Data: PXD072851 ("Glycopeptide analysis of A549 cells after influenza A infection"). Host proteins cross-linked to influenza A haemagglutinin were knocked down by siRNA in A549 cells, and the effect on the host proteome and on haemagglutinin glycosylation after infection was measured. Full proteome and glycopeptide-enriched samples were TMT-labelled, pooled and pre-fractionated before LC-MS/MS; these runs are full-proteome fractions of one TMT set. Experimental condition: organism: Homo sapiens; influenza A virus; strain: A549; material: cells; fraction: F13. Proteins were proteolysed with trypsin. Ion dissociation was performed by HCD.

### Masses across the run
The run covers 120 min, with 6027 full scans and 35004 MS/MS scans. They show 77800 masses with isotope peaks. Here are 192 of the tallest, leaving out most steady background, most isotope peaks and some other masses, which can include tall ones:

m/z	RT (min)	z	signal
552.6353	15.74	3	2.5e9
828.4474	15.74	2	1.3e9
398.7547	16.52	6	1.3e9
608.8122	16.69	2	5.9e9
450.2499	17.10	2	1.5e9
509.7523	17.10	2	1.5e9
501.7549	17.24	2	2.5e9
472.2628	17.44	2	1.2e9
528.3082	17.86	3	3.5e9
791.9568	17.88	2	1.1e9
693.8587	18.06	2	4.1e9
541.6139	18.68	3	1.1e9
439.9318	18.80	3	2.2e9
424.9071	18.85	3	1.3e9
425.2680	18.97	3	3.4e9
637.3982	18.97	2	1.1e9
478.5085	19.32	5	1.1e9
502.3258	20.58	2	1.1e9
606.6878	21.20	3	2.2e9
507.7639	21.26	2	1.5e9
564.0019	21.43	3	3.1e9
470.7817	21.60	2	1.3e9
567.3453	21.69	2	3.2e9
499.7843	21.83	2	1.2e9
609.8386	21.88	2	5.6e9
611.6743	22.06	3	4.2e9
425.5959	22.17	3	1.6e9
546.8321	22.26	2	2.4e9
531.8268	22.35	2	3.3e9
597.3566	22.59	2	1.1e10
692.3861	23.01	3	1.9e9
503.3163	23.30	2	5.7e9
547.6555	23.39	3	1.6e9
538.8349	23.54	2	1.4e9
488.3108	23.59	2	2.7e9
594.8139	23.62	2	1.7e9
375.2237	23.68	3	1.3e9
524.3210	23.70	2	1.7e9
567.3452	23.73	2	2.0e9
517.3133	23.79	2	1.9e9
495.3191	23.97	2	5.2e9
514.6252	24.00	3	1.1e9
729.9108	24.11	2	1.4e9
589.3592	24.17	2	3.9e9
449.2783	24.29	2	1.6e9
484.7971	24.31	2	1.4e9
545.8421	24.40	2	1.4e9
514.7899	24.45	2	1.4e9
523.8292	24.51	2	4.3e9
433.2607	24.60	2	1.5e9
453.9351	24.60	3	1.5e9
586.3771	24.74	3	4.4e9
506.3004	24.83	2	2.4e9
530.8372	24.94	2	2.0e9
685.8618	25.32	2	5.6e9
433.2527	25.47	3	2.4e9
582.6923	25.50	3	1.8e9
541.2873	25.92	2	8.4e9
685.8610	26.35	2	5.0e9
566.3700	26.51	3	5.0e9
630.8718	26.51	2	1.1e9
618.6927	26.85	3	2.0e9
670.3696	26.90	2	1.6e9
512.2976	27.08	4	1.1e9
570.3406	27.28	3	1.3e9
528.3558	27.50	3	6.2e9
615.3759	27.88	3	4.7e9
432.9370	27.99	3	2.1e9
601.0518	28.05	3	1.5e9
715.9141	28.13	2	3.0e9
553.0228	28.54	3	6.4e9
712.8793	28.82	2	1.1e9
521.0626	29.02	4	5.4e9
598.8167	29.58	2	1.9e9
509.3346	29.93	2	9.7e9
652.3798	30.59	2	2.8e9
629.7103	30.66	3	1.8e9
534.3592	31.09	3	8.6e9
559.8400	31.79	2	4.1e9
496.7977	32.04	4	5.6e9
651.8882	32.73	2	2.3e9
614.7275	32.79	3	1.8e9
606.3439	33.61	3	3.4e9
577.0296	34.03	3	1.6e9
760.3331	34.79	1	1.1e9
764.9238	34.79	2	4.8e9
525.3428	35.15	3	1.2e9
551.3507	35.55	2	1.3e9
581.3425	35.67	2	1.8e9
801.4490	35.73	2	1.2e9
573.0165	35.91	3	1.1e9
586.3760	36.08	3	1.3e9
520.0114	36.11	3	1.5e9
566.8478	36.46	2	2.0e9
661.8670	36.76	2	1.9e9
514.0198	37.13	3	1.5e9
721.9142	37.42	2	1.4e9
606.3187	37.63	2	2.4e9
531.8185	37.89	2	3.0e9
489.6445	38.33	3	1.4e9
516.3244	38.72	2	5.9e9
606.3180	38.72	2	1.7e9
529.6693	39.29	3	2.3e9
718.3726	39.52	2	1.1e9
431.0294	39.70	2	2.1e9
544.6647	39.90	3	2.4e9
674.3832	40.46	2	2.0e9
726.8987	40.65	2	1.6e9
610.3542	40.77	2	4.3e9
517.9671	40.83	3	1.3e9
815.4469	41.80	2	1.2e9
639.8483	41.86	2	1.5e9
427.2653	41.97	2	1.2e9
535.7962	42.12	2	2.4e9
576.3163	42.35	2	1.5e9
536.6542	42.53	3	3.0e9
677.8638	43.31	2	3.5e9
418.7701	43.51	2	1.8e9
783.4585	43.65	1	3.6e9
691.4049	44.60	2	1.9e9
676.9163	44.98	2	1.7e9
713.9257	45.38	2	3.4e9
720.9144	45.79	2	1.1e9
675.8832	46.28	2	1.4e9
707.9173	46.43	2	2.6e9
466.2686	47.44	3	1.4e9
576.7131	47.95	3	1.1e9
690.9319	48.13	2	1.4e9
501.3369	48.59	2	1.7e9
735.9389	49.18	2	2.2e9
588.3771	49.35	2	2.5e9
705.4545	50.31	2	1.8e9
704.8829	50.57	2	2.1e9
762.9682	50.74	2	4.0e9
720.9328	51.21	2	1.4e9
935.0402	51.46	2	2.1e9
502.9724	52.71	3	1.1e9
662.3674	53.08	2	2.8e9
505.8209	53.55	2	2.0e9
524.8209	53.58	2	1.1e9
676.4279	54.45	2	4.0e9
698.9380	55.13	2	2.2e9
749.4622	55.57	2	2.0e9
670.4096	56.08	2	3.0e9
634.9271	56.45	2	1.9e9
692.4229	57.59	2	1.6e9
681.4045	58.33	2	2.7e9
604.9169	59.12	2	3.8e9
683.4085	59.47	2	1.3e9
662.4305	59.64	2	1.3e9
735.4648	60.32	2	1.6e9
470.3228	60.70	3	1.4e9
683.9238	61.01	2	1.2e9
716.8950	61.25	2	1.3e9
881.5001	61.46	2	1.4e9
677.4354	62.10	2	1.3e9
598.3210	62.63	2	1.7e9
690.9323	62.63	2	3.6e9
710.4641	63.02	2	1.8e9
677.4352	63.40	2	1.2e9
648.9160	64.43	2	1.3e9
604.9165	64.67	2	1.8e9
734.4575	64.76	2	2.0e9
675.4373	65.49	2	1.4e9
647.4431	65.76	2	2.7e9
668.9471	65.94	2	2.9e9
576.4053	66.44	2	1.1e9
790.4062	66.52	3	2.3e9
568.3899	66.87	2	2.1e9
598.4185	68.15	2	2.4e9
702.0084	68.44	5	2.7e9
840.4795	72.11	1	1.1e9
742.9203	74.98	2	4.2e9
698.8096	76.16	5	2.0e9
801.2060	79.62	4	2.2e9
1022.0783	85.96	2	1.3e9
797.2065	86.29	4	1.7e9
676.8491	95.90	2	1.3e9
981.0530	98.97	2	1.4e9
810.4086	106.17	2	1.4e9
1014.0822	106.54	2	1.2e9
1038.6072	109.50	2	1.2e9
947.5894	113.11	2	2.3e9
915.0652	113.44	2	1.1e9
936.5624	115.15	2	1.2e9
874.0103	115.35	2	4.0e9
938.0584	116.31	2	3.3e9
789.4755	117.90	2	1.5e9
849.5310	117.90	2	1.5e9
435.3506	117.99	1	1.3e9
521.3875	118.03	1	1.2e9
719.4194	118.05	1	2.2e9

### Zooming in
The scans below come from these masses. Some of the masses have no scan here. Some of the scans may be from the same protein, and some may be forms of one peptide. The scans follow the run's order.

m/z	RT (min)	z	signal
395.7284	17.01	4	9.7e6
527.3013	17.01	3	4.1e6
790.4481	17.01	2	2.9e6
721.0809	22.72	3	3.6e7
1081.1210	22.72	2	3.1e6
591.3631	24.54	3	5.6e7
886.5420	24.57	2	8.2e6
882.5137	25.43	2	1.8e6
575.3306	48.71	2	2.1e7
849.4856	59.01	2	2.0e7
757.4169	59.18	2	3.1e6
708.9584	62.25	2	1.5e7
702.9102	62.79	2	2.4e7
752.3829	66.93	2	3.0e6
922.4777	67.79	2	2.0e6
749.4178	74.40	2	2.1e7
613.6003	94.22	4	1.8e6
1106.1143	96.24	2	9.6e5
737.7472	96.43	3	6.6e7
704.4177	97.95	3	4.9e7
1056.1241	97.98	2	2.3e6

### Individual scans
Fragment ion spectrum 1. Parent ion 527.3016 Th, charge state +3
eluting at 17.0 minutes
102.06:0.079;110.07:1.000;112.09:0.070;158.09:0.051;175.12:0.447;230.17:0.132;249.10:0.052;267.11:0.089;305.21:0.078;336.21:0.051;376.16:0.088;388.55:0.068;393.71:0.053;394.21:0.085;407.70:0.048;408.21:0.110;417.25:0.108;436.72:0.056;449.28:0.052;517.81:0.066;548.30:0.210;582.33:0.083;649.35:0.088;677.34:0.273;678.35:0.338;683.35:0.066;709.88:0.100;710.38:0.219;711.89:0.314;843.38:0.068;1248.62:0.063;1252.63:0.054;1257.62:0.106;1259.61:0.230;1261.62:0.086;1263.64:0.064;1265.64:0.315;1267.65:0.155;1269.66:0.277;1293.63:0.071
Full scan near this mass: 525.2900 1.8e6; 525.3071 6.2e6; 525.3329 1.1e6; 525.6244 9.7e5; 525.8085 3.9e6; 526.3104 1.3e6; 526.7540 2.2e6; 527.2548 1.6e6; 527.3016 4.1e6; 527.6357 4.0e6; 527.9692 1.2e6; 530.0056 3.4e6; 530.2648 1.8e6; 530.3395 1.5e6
What each peak is: H immonium at 110.07 | y1 at 175.12 | y3 at 417.25 | b4²⁺ at 582.33 | E immonium at 102.06 | whole tag at 305.21 | R-NH3 immonium at 112.09 | y6 at 843.38 | b3²⁺ at 517.81 | y5 at 683.35 | b2²⁺ at 449.28 | y1-NH3 at 158.09
Top candidate: [+304.2071]-K[+304.2071]C[+57.0215]HEIER
Assignment confidence: 0.99
From: N-alpha-acetyltransferase 15, NatA auxiliary subunit (NAA15, Q9BXJ9)

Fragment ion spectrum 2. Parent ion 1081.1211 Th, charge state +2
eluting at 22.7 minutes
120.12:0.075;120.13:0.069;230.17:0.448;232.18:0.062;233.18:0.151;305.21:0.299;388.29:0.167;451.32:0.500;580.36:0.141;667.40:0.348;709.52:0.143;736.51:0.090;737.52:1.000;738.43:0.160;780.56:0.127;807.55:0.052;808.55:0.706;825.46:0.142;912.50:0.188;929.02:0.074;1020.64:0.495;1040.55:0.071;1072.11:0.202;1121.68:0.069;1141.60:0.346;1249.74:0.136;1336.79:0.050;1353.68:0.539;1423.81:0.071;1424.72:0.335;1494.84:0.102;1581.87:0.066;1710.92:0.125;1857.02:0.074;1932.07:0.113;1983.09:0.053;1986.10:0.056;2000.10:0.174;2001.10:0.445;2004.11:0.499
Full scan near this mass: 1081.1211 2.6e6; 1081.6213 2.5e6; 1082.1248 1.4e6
What each peak is: b1 at 737.52 | b2 at 808.55 | y10 at 1353.68 | y1 at 451.32 | b4 at 1020.64 | y3 at 667.40 | y8 at 1141.60 | y11 at 1424.72 | whole tag at 305.21 | precursor-H2O²⁺ at 1072.11 | y6 at 912.50 | y4 at 738.43 | a1 at 709.52 | y5 at 825.46 | y2 at 580.36 | b6 at 1249.74 | a2 at 780.56 | b11 at 1710.92 | b9 at 1494.84 | b8 at 1423.81 | y7 at 1040.55 | b5 at 1121.68 | b10 at 1581.87
Top candidate: [+304.2071]-K[+304.2071]APDTQSSASEK[+304.2071]
Assignment confidence: 0.99
From: rRNA-processing protein UTP23 homolog (UTP23, Q9BRU9)

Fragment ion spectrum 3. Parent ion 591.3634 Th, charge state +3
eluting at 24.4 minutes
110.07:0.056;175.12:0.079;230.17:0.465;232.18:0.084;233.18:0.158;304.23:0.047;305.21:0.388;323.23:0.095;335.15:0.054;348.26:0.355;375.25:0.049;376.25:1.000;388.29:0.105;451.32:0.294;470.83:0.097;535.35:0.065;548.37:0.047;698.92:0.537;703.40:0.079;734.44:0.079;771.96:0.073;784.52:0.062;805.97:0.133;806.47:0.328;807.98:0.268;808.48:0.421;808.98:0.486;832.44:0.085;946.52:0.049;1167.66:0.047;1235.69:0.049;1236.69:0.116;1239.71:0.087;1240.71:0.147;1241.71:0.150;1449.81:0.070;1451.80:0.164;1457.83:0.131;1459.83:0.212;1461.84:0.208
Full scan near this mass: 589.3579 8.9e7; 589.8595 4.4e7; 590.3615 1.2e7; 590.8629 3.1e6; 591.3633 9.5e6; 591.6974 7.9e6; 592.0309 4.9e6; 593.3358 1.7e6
What each peak is: b1 at 376.25 | y7²⁺ at 698.92 | whole tag at 305.21 | a1 at 348.26 | y1 at 451.32 | y3²⁺ at 470.83 | b5 at 832.44 | b4 at 703.40 | y4²⁺ at 535.35 | PTEEGK[+304.2071] internal at 946.52
Top candidate: [+304.2071]-APTEEGK[+304.2071]K[+304.2071]
Assignment confidence: 0.99
From: Small ribosomal subunit protein mS29 (DAP3, P51398)

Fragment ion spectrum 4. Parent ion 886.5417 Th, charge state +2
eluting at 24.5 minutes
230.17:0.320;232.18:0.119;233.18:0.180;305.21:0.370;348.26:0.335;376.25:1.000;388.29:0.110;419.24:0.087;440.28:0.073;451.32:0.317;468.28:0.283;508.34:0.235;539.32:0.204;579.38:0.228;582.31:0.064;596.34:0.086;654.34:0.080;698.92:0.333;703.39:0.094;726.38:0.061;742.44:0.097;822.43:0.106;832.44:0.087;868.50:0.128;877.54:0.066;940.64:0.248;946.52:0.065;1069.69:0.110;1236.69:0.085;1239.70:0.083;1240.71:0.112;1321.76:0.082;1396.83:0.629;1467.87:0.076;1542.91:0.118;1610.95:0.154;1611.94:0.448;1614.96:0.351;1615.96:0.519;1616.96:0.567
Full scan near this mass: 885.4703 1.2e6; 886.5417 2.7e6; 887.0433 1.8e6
The same neutral mass as scan 3, in a different charge state and at about the same time. Recurring here: scan 3's b1, b4, b5, y1 and y7²⁺.
What each peak is: b1 at 376.25 | y7 at 1396.83 | whole tag at 305.21 | a1 at 348.26 | y7²⁺ at 698.92 | y1 at 451.32 | y3 at 940.64 | y4 at 1069.69 | b4 at 703.39 | b5 at 832.44 | b7 at 1321.76 | precursor-H2O²⁺ at 877.54 | PTEEGK[+304.2071] internal at 946.52
Top candidate: [+304.2071]-APTEEGK[+304.2071]K[+304.2071]
Assignment confidence: 0.98
From: Small ribosomal subunit protein mS29 (DAP3, P51398)

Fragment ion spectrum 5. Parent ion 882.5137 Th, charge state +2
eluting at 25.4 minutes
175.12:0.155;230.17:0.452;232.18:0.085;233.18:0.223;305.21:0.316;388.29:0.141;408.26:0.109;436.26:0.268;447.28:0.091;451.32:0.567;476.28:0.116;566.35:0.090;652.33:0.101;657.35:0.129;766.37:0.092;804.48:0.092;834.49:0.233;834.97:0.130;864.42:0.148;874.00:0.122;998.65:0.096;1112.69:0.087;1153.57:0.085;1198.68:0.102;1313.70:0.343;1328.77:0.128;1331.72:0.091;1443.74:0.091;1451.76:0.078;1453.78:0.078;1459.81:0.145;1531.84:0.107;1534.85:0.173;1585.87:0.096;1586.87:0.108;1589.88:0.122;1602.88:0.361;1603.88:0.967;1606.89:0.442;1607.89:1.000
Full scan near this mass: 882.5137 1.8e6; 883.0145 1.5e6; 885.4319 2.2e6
What each peak is: y1 at 451.32 | b6 at 1313.70 | whole tag at 305.21 | b1 at 436.26 | b6²⁺ at 657.35 | y6 at 1328.77 | precursor-NH3²⁺ at 874.00 | a1 at 408.26 | b5 at 1198.68 | b3 at 652.33 | y3 at 998.65 | b4 at 766.37 | y2 at 566.35 | y4 at 1112.69
Top candidate: [+304.2071]-MSENK[+304.2071]DK[+304.2071]
Assignment confidence: 0.99
From: Ras-related protein Ral-B (RALB, P11234)

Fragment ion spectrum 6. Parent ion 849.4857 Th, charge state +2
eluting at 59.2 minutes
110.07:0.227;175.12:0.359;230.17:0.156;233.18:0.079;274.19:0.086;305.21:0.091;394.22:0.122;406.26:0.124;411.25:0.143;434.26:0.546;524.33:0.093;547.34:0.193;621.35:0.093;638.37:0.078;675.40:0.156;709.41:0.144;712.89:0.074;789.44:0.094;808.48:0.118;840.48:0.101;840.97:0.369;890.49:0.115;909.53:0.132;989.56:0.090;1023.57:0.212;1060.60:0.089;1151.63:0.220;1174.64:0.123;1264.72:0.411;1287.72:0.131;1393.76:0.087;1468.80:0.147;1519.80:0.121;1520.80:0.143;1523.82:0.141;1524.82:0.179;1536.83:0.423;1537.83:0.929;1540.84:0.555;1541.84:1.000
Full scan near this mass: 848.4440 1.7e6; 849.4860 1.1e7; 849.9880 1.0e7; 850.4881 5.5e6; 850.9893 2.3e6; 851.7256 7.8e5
What each peak is: b1 at 434.26 | y11 at 1264.72 | precursor-NH3²⁺ at 840.97 | y1 at 175.12 | H immonium at 110.07 | y10 at 1151.63 | y9 at 1023.57 | b2 at 547.34 | b3 at 675.40 | y6 at 709.41 | y3 at 411.25 | y8 at 909.53 | b9 at 1287.72 | a1 at 406.26 | b8 at 1174.64 | y3-NH3 at 394.22 | y7 at 808.48 | b5 at 890.49 | precursor-H2O²⁺ at 840.48 | b4 at 789.44 | y4 at 524.33 | y5-NH3 at 621.35 | whole tag at 305.21 | b6 at 989.56 | b7 at 1060.60 | y2 at 274.19 | y5 at 638.37 | b10²⁺ at 712.89
Top candidate: [+304.2071]-ELQNTVANLHVR
Assignment confidence: 0.99
From: Secretory carrier-associated membrane protein 2 (SCAMP2, O15127)

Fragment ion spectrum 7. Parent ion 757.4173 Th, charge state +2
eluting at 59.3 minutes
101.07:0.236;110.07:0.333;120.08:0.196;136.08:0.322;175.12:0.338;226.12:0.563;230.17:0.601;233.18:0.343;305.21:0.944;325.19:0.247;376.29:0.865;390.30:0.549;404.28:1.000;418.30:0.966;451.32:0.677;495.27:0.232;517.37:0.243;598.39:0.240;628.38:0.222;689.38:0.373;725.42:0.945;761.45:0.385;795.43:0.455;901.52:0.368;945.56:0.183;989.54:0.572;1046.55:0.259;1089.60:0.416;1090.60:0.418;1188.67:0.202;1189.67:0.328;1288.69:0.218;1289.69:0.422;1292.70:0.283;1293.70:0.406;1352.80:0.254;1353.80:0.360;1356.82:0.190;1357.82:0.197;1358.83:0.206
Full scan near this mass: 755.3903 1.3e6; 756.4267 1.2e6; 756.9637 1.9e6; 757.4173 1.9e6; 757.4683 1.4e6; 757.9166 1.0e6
What each peak is: b1 at 404.28 | precursor-CH4SO²⁺ at 725.42 | whole tag at 305.21 | a1 at 376.29 | y1 at 451.32 | y3 at 761.45 | b4-CH4SO at 689.38 | Y immonium at 136.08 | y6-CH4SO at 1046.55 | y2 at 598.39 | F immonium at 120.08
Top candidate: [+304.2071]-VM[+15.9949]SDYFK[+304.2071]
Assignment confidence: 0.99
From: Conserved oligomeric Golgi complex subunit 5 (COG5, Q9UP83)

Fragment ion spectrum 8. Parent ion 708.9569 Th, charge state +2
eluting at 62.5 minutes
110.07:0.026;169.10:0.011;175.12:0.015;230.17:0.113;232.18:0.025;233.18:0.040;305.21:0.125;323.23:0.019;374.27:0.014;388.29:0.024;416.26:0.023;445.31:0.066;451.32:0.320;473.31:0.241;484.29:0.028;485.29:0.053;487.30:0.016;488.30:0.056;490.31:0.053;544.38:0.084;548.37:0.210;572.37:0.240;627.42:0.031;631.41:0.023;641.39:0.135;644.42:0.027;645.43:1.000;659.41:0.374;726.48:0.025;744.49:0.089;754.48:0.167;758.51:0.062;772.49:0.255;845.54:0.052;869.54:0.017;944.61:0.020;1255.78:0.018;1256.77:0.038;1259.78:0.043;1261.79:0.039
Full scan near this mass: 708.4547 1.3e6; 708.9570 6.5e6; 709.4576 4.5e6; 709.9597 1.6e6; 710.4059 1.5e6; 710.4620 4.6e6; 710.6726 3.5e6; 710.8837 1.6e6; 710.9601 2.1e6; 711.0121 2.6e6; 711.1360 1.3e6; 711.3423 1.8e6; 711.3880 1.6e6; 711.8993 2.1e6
What each peak is: y3 at 645.43 | b4 at 659.41 | y1 at 451.32 | b5 at 772.49 | b2 at 473.31 | b3 at 572.37 | y2 at 548.37 | b5-H2O at 754.48 | b4-H2O at 641.39 | whole tag at 305.21 | a5 at 744.49 | a3 at 544.38 | a2 at 445.31 | y4 at 758.51 | y5 at 845.54 | y3-H2O at 627.42 | a4 at 631.41 | y6 at 944.61 | b6 at 869.54 | a1 at 374.27
Top candidate: [+304.2071]-PAVSLPPK[+304.2071]
Assignment confidence: 0.99
From: N-alpha-acetyltransferase 15, NatA auxiliary subunit (NAA15, Q9BXJ9)

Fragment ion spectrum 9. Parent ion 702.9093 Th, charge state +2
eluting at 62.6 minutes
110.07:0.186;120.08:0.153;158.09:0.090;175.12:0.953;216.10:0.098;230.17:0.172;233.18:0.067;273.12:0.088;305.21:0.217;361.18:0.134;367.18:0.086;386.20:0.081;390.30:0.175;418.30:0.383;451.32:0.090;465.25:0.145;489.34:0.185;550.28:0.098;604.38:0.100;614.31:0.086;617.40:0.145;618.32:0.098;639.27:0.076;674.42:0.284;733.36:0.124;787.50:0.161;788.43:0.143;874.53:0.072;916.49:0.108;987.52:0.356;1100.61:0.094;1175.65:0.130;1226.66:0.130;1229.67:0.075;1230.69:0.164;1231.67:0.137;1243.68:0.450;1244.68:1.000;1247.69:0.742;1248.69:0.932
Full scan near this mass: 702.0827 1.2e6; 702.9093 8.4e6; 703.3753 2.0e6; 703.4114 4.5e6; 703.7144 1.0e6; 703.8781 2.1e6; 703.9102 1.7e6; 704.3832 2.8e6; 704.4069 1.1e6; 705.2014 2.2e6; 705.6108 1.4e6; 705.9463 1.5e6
What each peak is: y1 at 175.12 | b1 at 418.30 | y9 at 987.52 | b4 at 674.42 | whole tag at 305.21 | b2 at 489.34 | a1 at 390.30 | b5 at 787.50 | b3 at 617.40 | y7 at 788.43 | y8 at 916.49 | y5 at 618.32 | y1-NH3 at 158.09 | y2-NH3 at 273.12 | y3-NH3 at 386.20 | b6 at 874.53
Top candidate: [+304.2071]-LAQGISQLDR
Assignment confidence: 0.99
From: Conserved oligomeric Golgi complex subunit 5 (COG5, Q9UP83)

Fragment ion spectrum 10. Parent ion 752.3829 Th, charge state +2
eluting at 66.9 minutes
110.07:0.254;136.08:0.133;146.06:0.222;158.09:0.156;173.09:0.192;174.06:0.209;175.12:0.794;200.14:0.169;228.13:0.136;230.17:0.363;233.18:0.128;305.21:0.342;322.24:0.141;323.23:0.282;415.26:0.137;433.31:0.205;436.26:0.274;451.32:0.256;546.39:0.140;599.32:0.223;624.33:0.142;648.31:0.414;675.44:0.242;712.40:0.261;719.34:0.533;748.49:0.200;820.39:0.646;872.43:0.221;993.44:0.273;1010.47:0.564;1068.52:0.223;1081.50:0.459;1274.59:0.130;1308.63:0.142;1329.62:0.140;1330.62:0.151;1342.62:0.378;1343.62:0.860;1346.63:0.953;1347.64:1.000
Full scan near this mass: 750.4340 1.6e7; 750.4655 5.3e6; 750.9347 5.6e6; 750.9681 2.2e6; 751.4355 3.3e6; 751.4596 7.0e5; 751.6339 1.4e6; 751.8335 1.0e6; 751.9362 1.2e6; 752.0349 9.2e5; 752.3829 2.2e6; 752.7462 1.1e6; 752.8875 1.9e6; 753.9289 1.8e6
What each peak is: y1 at 175.12 | whole tag at 305.21 | b1 at 436.26 | b3 at 712.40 | y8 at 1068.52 | b2 at 599.32 | b4 at 872.43 | y1-NH3 at 158.09 | Y immonium at 136.08
Top candidate: [+304.2071]-MYLC[+57.0215]LSQER
Assignment confidence: 0.99
From: Recombining binding protein suppressor of hairless (RBPJ, Q06330)

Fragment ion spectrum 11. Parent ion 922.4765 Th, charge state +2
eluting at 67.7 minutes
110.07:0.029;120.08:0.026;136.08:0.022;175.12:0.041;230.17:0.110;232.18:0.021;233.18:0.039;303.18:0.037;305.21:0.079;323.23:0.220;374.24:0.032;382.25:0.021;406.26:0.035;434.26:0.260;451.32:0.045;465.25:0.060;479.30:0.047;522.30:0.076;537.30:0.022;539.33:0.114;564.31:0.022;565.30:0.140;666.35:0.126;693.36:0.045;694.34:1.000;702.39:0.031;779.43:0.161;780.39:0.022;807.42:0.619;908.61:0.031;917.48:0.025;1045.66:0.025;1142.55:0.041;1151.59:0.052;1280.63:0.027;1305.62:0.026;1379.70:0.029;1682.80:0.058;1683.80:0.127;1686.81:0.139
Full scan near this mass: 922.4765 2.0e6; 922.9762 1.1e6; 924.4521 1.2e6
What each peak is: y5 at 539.33 | whole tag at 305.21 | y5-NH3 at 522.30 | b1 at 465.25 | y10 at 1151.59 | b3 at 693.36 | b7 at 1142.55 | y1 at 175.12 | y6 at 702.39 | y12 at 1379.70 | y11 at 1280.63 | b8 at 1305.62 | F immonium at 120.08 | y8 at 917.48 | b2 at 564.31 | b4 at 780.39 | Y immonium at 136.08
Top candidate: [+304.2071]-C[+57.0215]VESFSQYPPLGR
Assignment confidence: 0.90
From: Elongation factor 1-alpha 2 (EEF1A2, Q05639)

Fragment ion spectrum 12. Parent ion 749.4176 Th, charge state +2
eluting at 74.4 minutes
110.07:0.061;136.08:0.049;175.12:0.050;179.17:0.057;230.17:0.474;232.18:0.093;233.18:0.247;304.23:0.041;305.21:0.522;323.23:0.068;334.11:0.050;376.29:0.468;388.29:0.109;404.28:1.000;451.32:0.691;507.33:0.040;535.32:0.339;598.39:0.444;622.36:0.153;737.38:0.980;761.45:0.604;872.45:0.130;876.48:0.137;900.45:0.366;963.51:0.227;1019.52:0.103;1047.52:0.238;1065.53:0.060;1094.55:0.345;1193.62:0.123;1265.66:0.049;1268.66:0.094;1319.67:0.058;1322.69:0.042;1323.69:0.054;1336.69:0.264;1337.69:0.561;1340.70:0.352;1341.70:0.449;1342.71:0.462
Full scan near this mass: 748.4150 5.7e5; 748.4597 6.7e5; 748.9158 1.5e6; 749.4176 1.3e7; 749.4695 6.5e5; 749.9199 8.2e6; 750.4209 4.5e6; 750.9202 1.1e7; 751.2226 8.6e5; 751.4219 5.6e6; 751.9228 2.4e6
Compared with scan 7, the neutral mass is about 16.00 Da lighter. Shared peaks include scan 7's b1, y1, y2 and y3.
What each peak is: b1 at 404.28 | b4 at 737.38 | y1 at 451.32 | y3 at 761.45 | whole tag at 305.21 | a1 at 376.29 | y2 at 598.39 | b5 at 900.45 | y6 at 1094.55 | b2 at 535.32 | b6 at 1047.52 | y5 at 963.51 | b3 at 622.36 | y4 at 876.48 | a5 at 872.45 | a6 at 1019.52 | MSD internal at 334.11 | Y immonium at 136.08 | a2 at 507.33
Top candidate: [+304.2071]-VMSDYFK[+304.2071]
Assignment confidence: 0.99
From: Conserved oligomeric Golgi complex subunit 5 (COG5, Q9UP83)

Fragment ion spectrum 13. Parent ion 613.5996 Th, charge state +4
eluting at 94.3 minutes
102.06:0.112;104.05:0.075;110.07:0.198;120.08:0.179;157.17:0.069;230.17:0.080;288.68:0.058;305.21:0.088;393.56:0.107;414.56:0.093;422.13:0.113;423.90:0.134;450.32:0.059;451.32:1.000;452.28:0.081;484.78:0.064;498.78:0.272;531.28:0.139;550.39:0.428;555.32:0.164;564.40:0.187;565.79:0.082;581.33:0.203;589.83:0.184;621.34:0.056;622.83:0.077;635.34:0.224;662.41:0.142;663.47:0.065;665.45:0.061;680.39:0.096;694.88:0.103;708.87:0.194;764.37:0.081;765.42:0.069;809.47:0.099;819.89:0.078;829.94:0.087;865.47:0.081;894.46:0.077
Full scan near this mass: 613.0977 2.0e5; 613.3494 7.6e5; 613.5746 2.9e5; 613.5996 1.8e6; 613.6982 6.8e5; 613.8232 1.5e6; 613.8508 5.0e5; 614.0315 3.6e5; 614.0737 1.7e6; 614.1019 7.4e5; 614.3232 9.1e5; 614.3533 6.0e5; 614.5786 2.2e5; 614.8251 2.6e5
What each peak is: y1 at 451.32 | y2 at 550.39 | b6²⁺ at 498.78 | b8²⁺ at 635.34 | H immonium at 110.07 | b9²⁺ at 708.87 | F immonium at 120.08 | b7²⁺ at 555.32 | b8³⁺ at 423.90 | E immonium at 102.06 | whole tag at 305.21 | b11²⁺ at 829.94 | b12²⁺ at 894.46 | b10²⁺ at 765.42 | y3 at 663.47 | b2²⁺ at 288.68
Top candidate: [+304.2071]-RDPVSHIC[+57.0215]FIEEIVK[+304.2071] isolated at M+1
Assignment confidence: 0.99
From: Conserved oligomeric Golgi complex subunit 5 (COG5, Q9UP83)

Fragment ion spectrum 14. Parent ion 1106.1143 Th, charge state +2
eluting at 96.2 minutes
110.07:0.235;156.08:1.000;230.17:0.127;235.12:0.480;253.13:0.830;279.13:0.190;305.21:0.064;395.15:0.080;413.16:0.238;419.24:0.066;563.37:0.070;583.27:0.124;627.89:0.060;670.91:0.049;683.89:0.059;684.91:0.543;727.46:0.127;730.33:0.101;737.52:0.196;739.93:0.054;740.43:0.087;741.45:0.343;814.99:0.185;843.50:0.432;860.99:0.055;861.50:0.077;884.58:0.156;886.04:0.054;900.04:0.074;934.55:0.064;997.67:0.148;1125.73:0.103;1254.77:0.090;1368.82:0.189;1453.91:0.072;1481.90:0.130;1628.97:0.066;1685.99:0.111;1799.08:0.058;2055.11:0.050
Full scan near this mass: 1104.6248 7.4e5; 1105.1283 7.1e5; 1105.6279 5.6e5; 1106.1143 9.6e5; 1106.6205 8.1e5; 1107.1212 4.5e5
What each peak is: y1 at 156.08 | y2 at 253.13 | b6²⁺ at 684.91 | y2-H2O at 235.12 | b9²⁺ at 843.50 | b7²⁺ at 741.45 | y3 at 413.16 | H immonium at 110.07 | b1 at 737.52 | b6 at 1368.82 | b8²⁺ at 814.99 | b2 at 884.58 | b3 at 997.67 | b7 at 1481.90 | y5 at 583.27 | b9 at 1685.99 | b4 at 1125.73 | y6 at 730.33 | b5 at 1254.77 | y3-H2O at 395.15 | b10²⁺ at 900.04 | a7 at 1453.91 | b8 at 1628.97 | whole tag at 305.21 | b10 at 1799.08
Top candidate: [+304.2071]-K[+304.2071]FIQENIFGIC[+57.0215]PH
Assignment confidence: 0.99
From: Protein disulfide-isomerase A3 (PDIA3, P30101)

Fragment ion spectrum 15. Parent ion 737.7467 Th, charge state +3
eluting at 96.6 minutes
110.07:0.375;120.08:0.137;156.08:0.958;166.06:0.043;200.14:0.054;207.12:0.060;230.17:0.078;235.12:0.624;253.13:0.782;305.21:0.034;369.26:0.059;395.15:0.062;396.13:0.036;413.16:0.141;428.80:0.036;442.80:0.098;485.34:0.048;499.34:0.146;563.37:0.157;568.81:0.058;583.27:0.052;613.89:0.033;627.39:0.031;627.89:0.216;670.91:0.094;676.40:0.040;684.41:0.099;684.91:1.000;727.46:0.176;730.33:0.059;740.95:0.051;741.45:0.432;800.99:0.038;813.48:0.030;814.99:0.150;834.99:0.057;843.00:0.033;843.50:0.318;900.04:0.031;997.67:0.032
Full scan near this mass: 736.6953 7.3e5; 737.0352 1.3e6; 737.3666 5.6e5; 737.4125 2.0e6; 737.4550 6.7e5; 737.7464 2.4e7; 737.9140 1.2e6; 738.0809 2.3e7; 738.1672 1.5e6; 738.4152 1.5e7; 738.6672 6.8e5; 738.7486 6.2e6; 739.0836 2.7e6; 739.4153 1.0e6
Same neutral mass as scan 14, in a different charge state and at about the same time. Recurring here: scan 14's b8²⁺, b9²⁺, b10²⁺, y1, y2, y3, y5 and y6.
What each peak is: b6²⁺ at 684.91 | y1 at 156.08 | y2 at 253.13 | y2-H2O at 235.12 | b7²⁺ at 741.45 | H immonium at 110.07 | b9²⁺ at 843.50 | b5²⁺ at 627.89 | b4²⁺ at 563.37 | b8²⁺ at 814.99 | b3²⁺ at 499.34 | y3 at 413.16 | F immonium at 120.08 | b2²⁺ at 442.80 | y3-H2O at 395.15 | y6 at 730.33 | b1²⁺ at 369.26 | b9-NH3²⁺ at 834.99 | y5 at 583.27 | b6-NH3²⁺ at 676.40 | whole tag at 305.21 | b3 at 997.67 | b10²⁺ at 900.04
Top candidate: [+304.2071]-K[+304.2071]FIQENIFGIC[+57.0215]PH
Assignment confidence: 0.99
From: Protein disulfide-isomerase A3 (PDIA3, P30101)

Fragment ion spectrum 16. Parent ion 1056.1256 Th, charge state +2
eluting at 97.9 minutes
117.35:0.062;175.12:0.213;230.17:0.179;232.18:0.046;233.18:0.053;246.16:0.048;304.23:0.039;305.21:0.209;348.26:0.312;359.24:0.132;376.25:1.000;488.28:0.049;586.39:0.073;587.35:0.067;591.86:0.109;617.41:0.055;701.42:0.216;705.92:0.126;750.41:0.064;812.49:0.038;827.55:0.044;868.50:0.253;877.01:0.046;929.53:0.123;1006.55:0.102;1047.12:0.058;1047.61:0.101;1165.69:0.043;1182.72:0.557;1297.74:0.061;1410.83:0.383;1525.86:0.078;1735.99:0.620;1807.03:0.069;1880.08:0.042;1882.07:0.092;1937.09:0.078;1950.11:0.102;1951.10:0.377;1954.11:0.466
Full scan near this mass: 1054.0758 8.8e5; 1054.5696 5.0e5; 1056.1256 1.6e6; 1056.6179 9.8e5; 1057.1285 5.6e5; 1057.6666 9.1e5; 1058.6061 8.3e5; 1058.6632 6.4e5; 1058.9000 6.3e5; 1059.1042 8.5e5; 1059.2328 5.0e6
What each peak is: b1 at 376.25 | y12 at 1735.99 | y7 at 1182.72 | y9 at 1410.83 | a1 at 348.26 | y12²⁺ at 868.50 | b4 at 701.42 | y1 at 175.12 | whole tag at 305.21 | y3 at 359.24 | y9²⁺ at 705.92 | b6 at 929.53 | y7²⁺ at 591.86 | precursor-NH3²⁺ at 1047.61 | y10 at 1525.86 | b3 at 586.39 | y5 at 587.35 | y6 at 750.41 | y8 at 1297.74 | precursor-H2O²⁺ at 1047.12 | y4 at 488.28 | y2 at 246.16 | b10²⁺ at 877.01 | y7-NH3 at 1165.69 | b9²⁺ at 812.49
Top candidate: [+304.2071]-APLDLDK[+304.2071]YVEIAR
Assignment confidence: 0.99
From: Serine/threonine-protein phosphatase 6 catalytic subunit (PPP6C, O00743)

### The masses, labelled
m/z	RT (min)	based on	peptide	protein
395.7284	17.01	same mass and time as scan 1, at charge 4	[+304.2071]-K[+304.2071]C[+57.0215]HEIER	NAA15
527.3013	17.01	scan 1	[+304.2071]-K[+304.2071]C[+57.0215]HEIER	NAA15
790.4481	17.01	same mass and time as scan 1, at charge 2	[+304.2071]-K[+304.2071]C[+57.0215]HEIER	NAA15
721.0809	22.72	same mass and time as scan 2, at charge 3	[+304.2071]-K[+304.2071]APDTQSSASEK[+304.2071]	UTP23
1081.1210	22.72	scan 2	[+304.2071]-K[+304.2071]APDTQSSASEK[+304.2071]	UTP23
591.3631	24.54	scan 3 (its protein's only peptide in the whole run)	[+304.2071]-APTEEGK[+304.2071]K[+304.2071]	DAP3 (rests on one peptide)
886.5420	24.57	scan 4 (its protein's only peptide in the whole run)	[+304.2071]-APTEEGK[+304.2071]K[+304.2071]	DAP3 (rests on one peptide)
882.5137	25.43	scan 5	[+304.2071]-MSENK[+304.2071]DK[+304.2071]	RALB
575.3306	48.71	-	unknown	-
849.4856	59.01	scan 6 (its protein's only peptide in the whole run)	[+304.2071]-ELQNTVANLHVR	SCAMP2 (rests on one peptide)
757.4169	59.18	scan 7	[+304.2071]-VM[+15.9949]SDYFK[+304.2071]	COG5
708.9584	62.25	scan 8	[+304.2071]-PAVSLPPK[+304.2071]	NAA15
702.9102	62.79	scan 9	[+304.2071]-LAQGISQLDR	COG5
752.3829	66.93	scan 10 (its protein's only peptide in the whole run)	[+304.2071]-MYLC[+57.0215]LSQER	RBPJ (rests on one peptide)
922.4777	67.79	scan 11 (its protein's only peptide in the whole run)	[+304.2071]-C[+57.0215]VESFSQYPPLGR	EEF1A2 (rests on one peptide)
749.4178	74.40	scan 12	[+304.2071]-VMSDYFK[+304.2071]	COG5
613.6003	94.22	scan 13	[+304.2071]-RDPVSHIC[+57.0215]FIEEIVK[+304.2071] isolated at M+1	COG5
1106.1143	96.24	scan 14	[+304.2071]-K[+304.2071]FIQENIFGIC[+57.0215]PH	PDIA3
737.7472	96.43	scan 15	[+304.2071]-K[+304.2071]FIQENIFGIC[+57.0215]PH	PDIA3
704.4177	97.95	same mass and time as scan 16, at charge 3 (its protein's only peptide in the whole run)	[+304.2071]-APLDLDK[+304.2071]YVEIAR	PPP6C (rests on one peptide)
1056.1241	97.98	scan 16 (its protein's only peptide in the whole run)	[+304.2071]-APLDLDK[+304.2071]YVEIAR	PPP6C (rests on one peptide)

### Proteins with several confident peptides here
- Scans 1 and 8: 2 peptides of N-alpha-acetyltransferase 15, NatA auxiliary subunit (NAA15, Q9BXJ9). These scans cover residues 2-9 and 507-513 of its 866 residues.
- Scans 7, 9, 12 and 13: 3 peptides of Conserved oligomeric Golgi complex subunit 5 (COG5, Q9UP83). These scans cover residues 95-104, 359-373 and 675-681 of its 860 residues.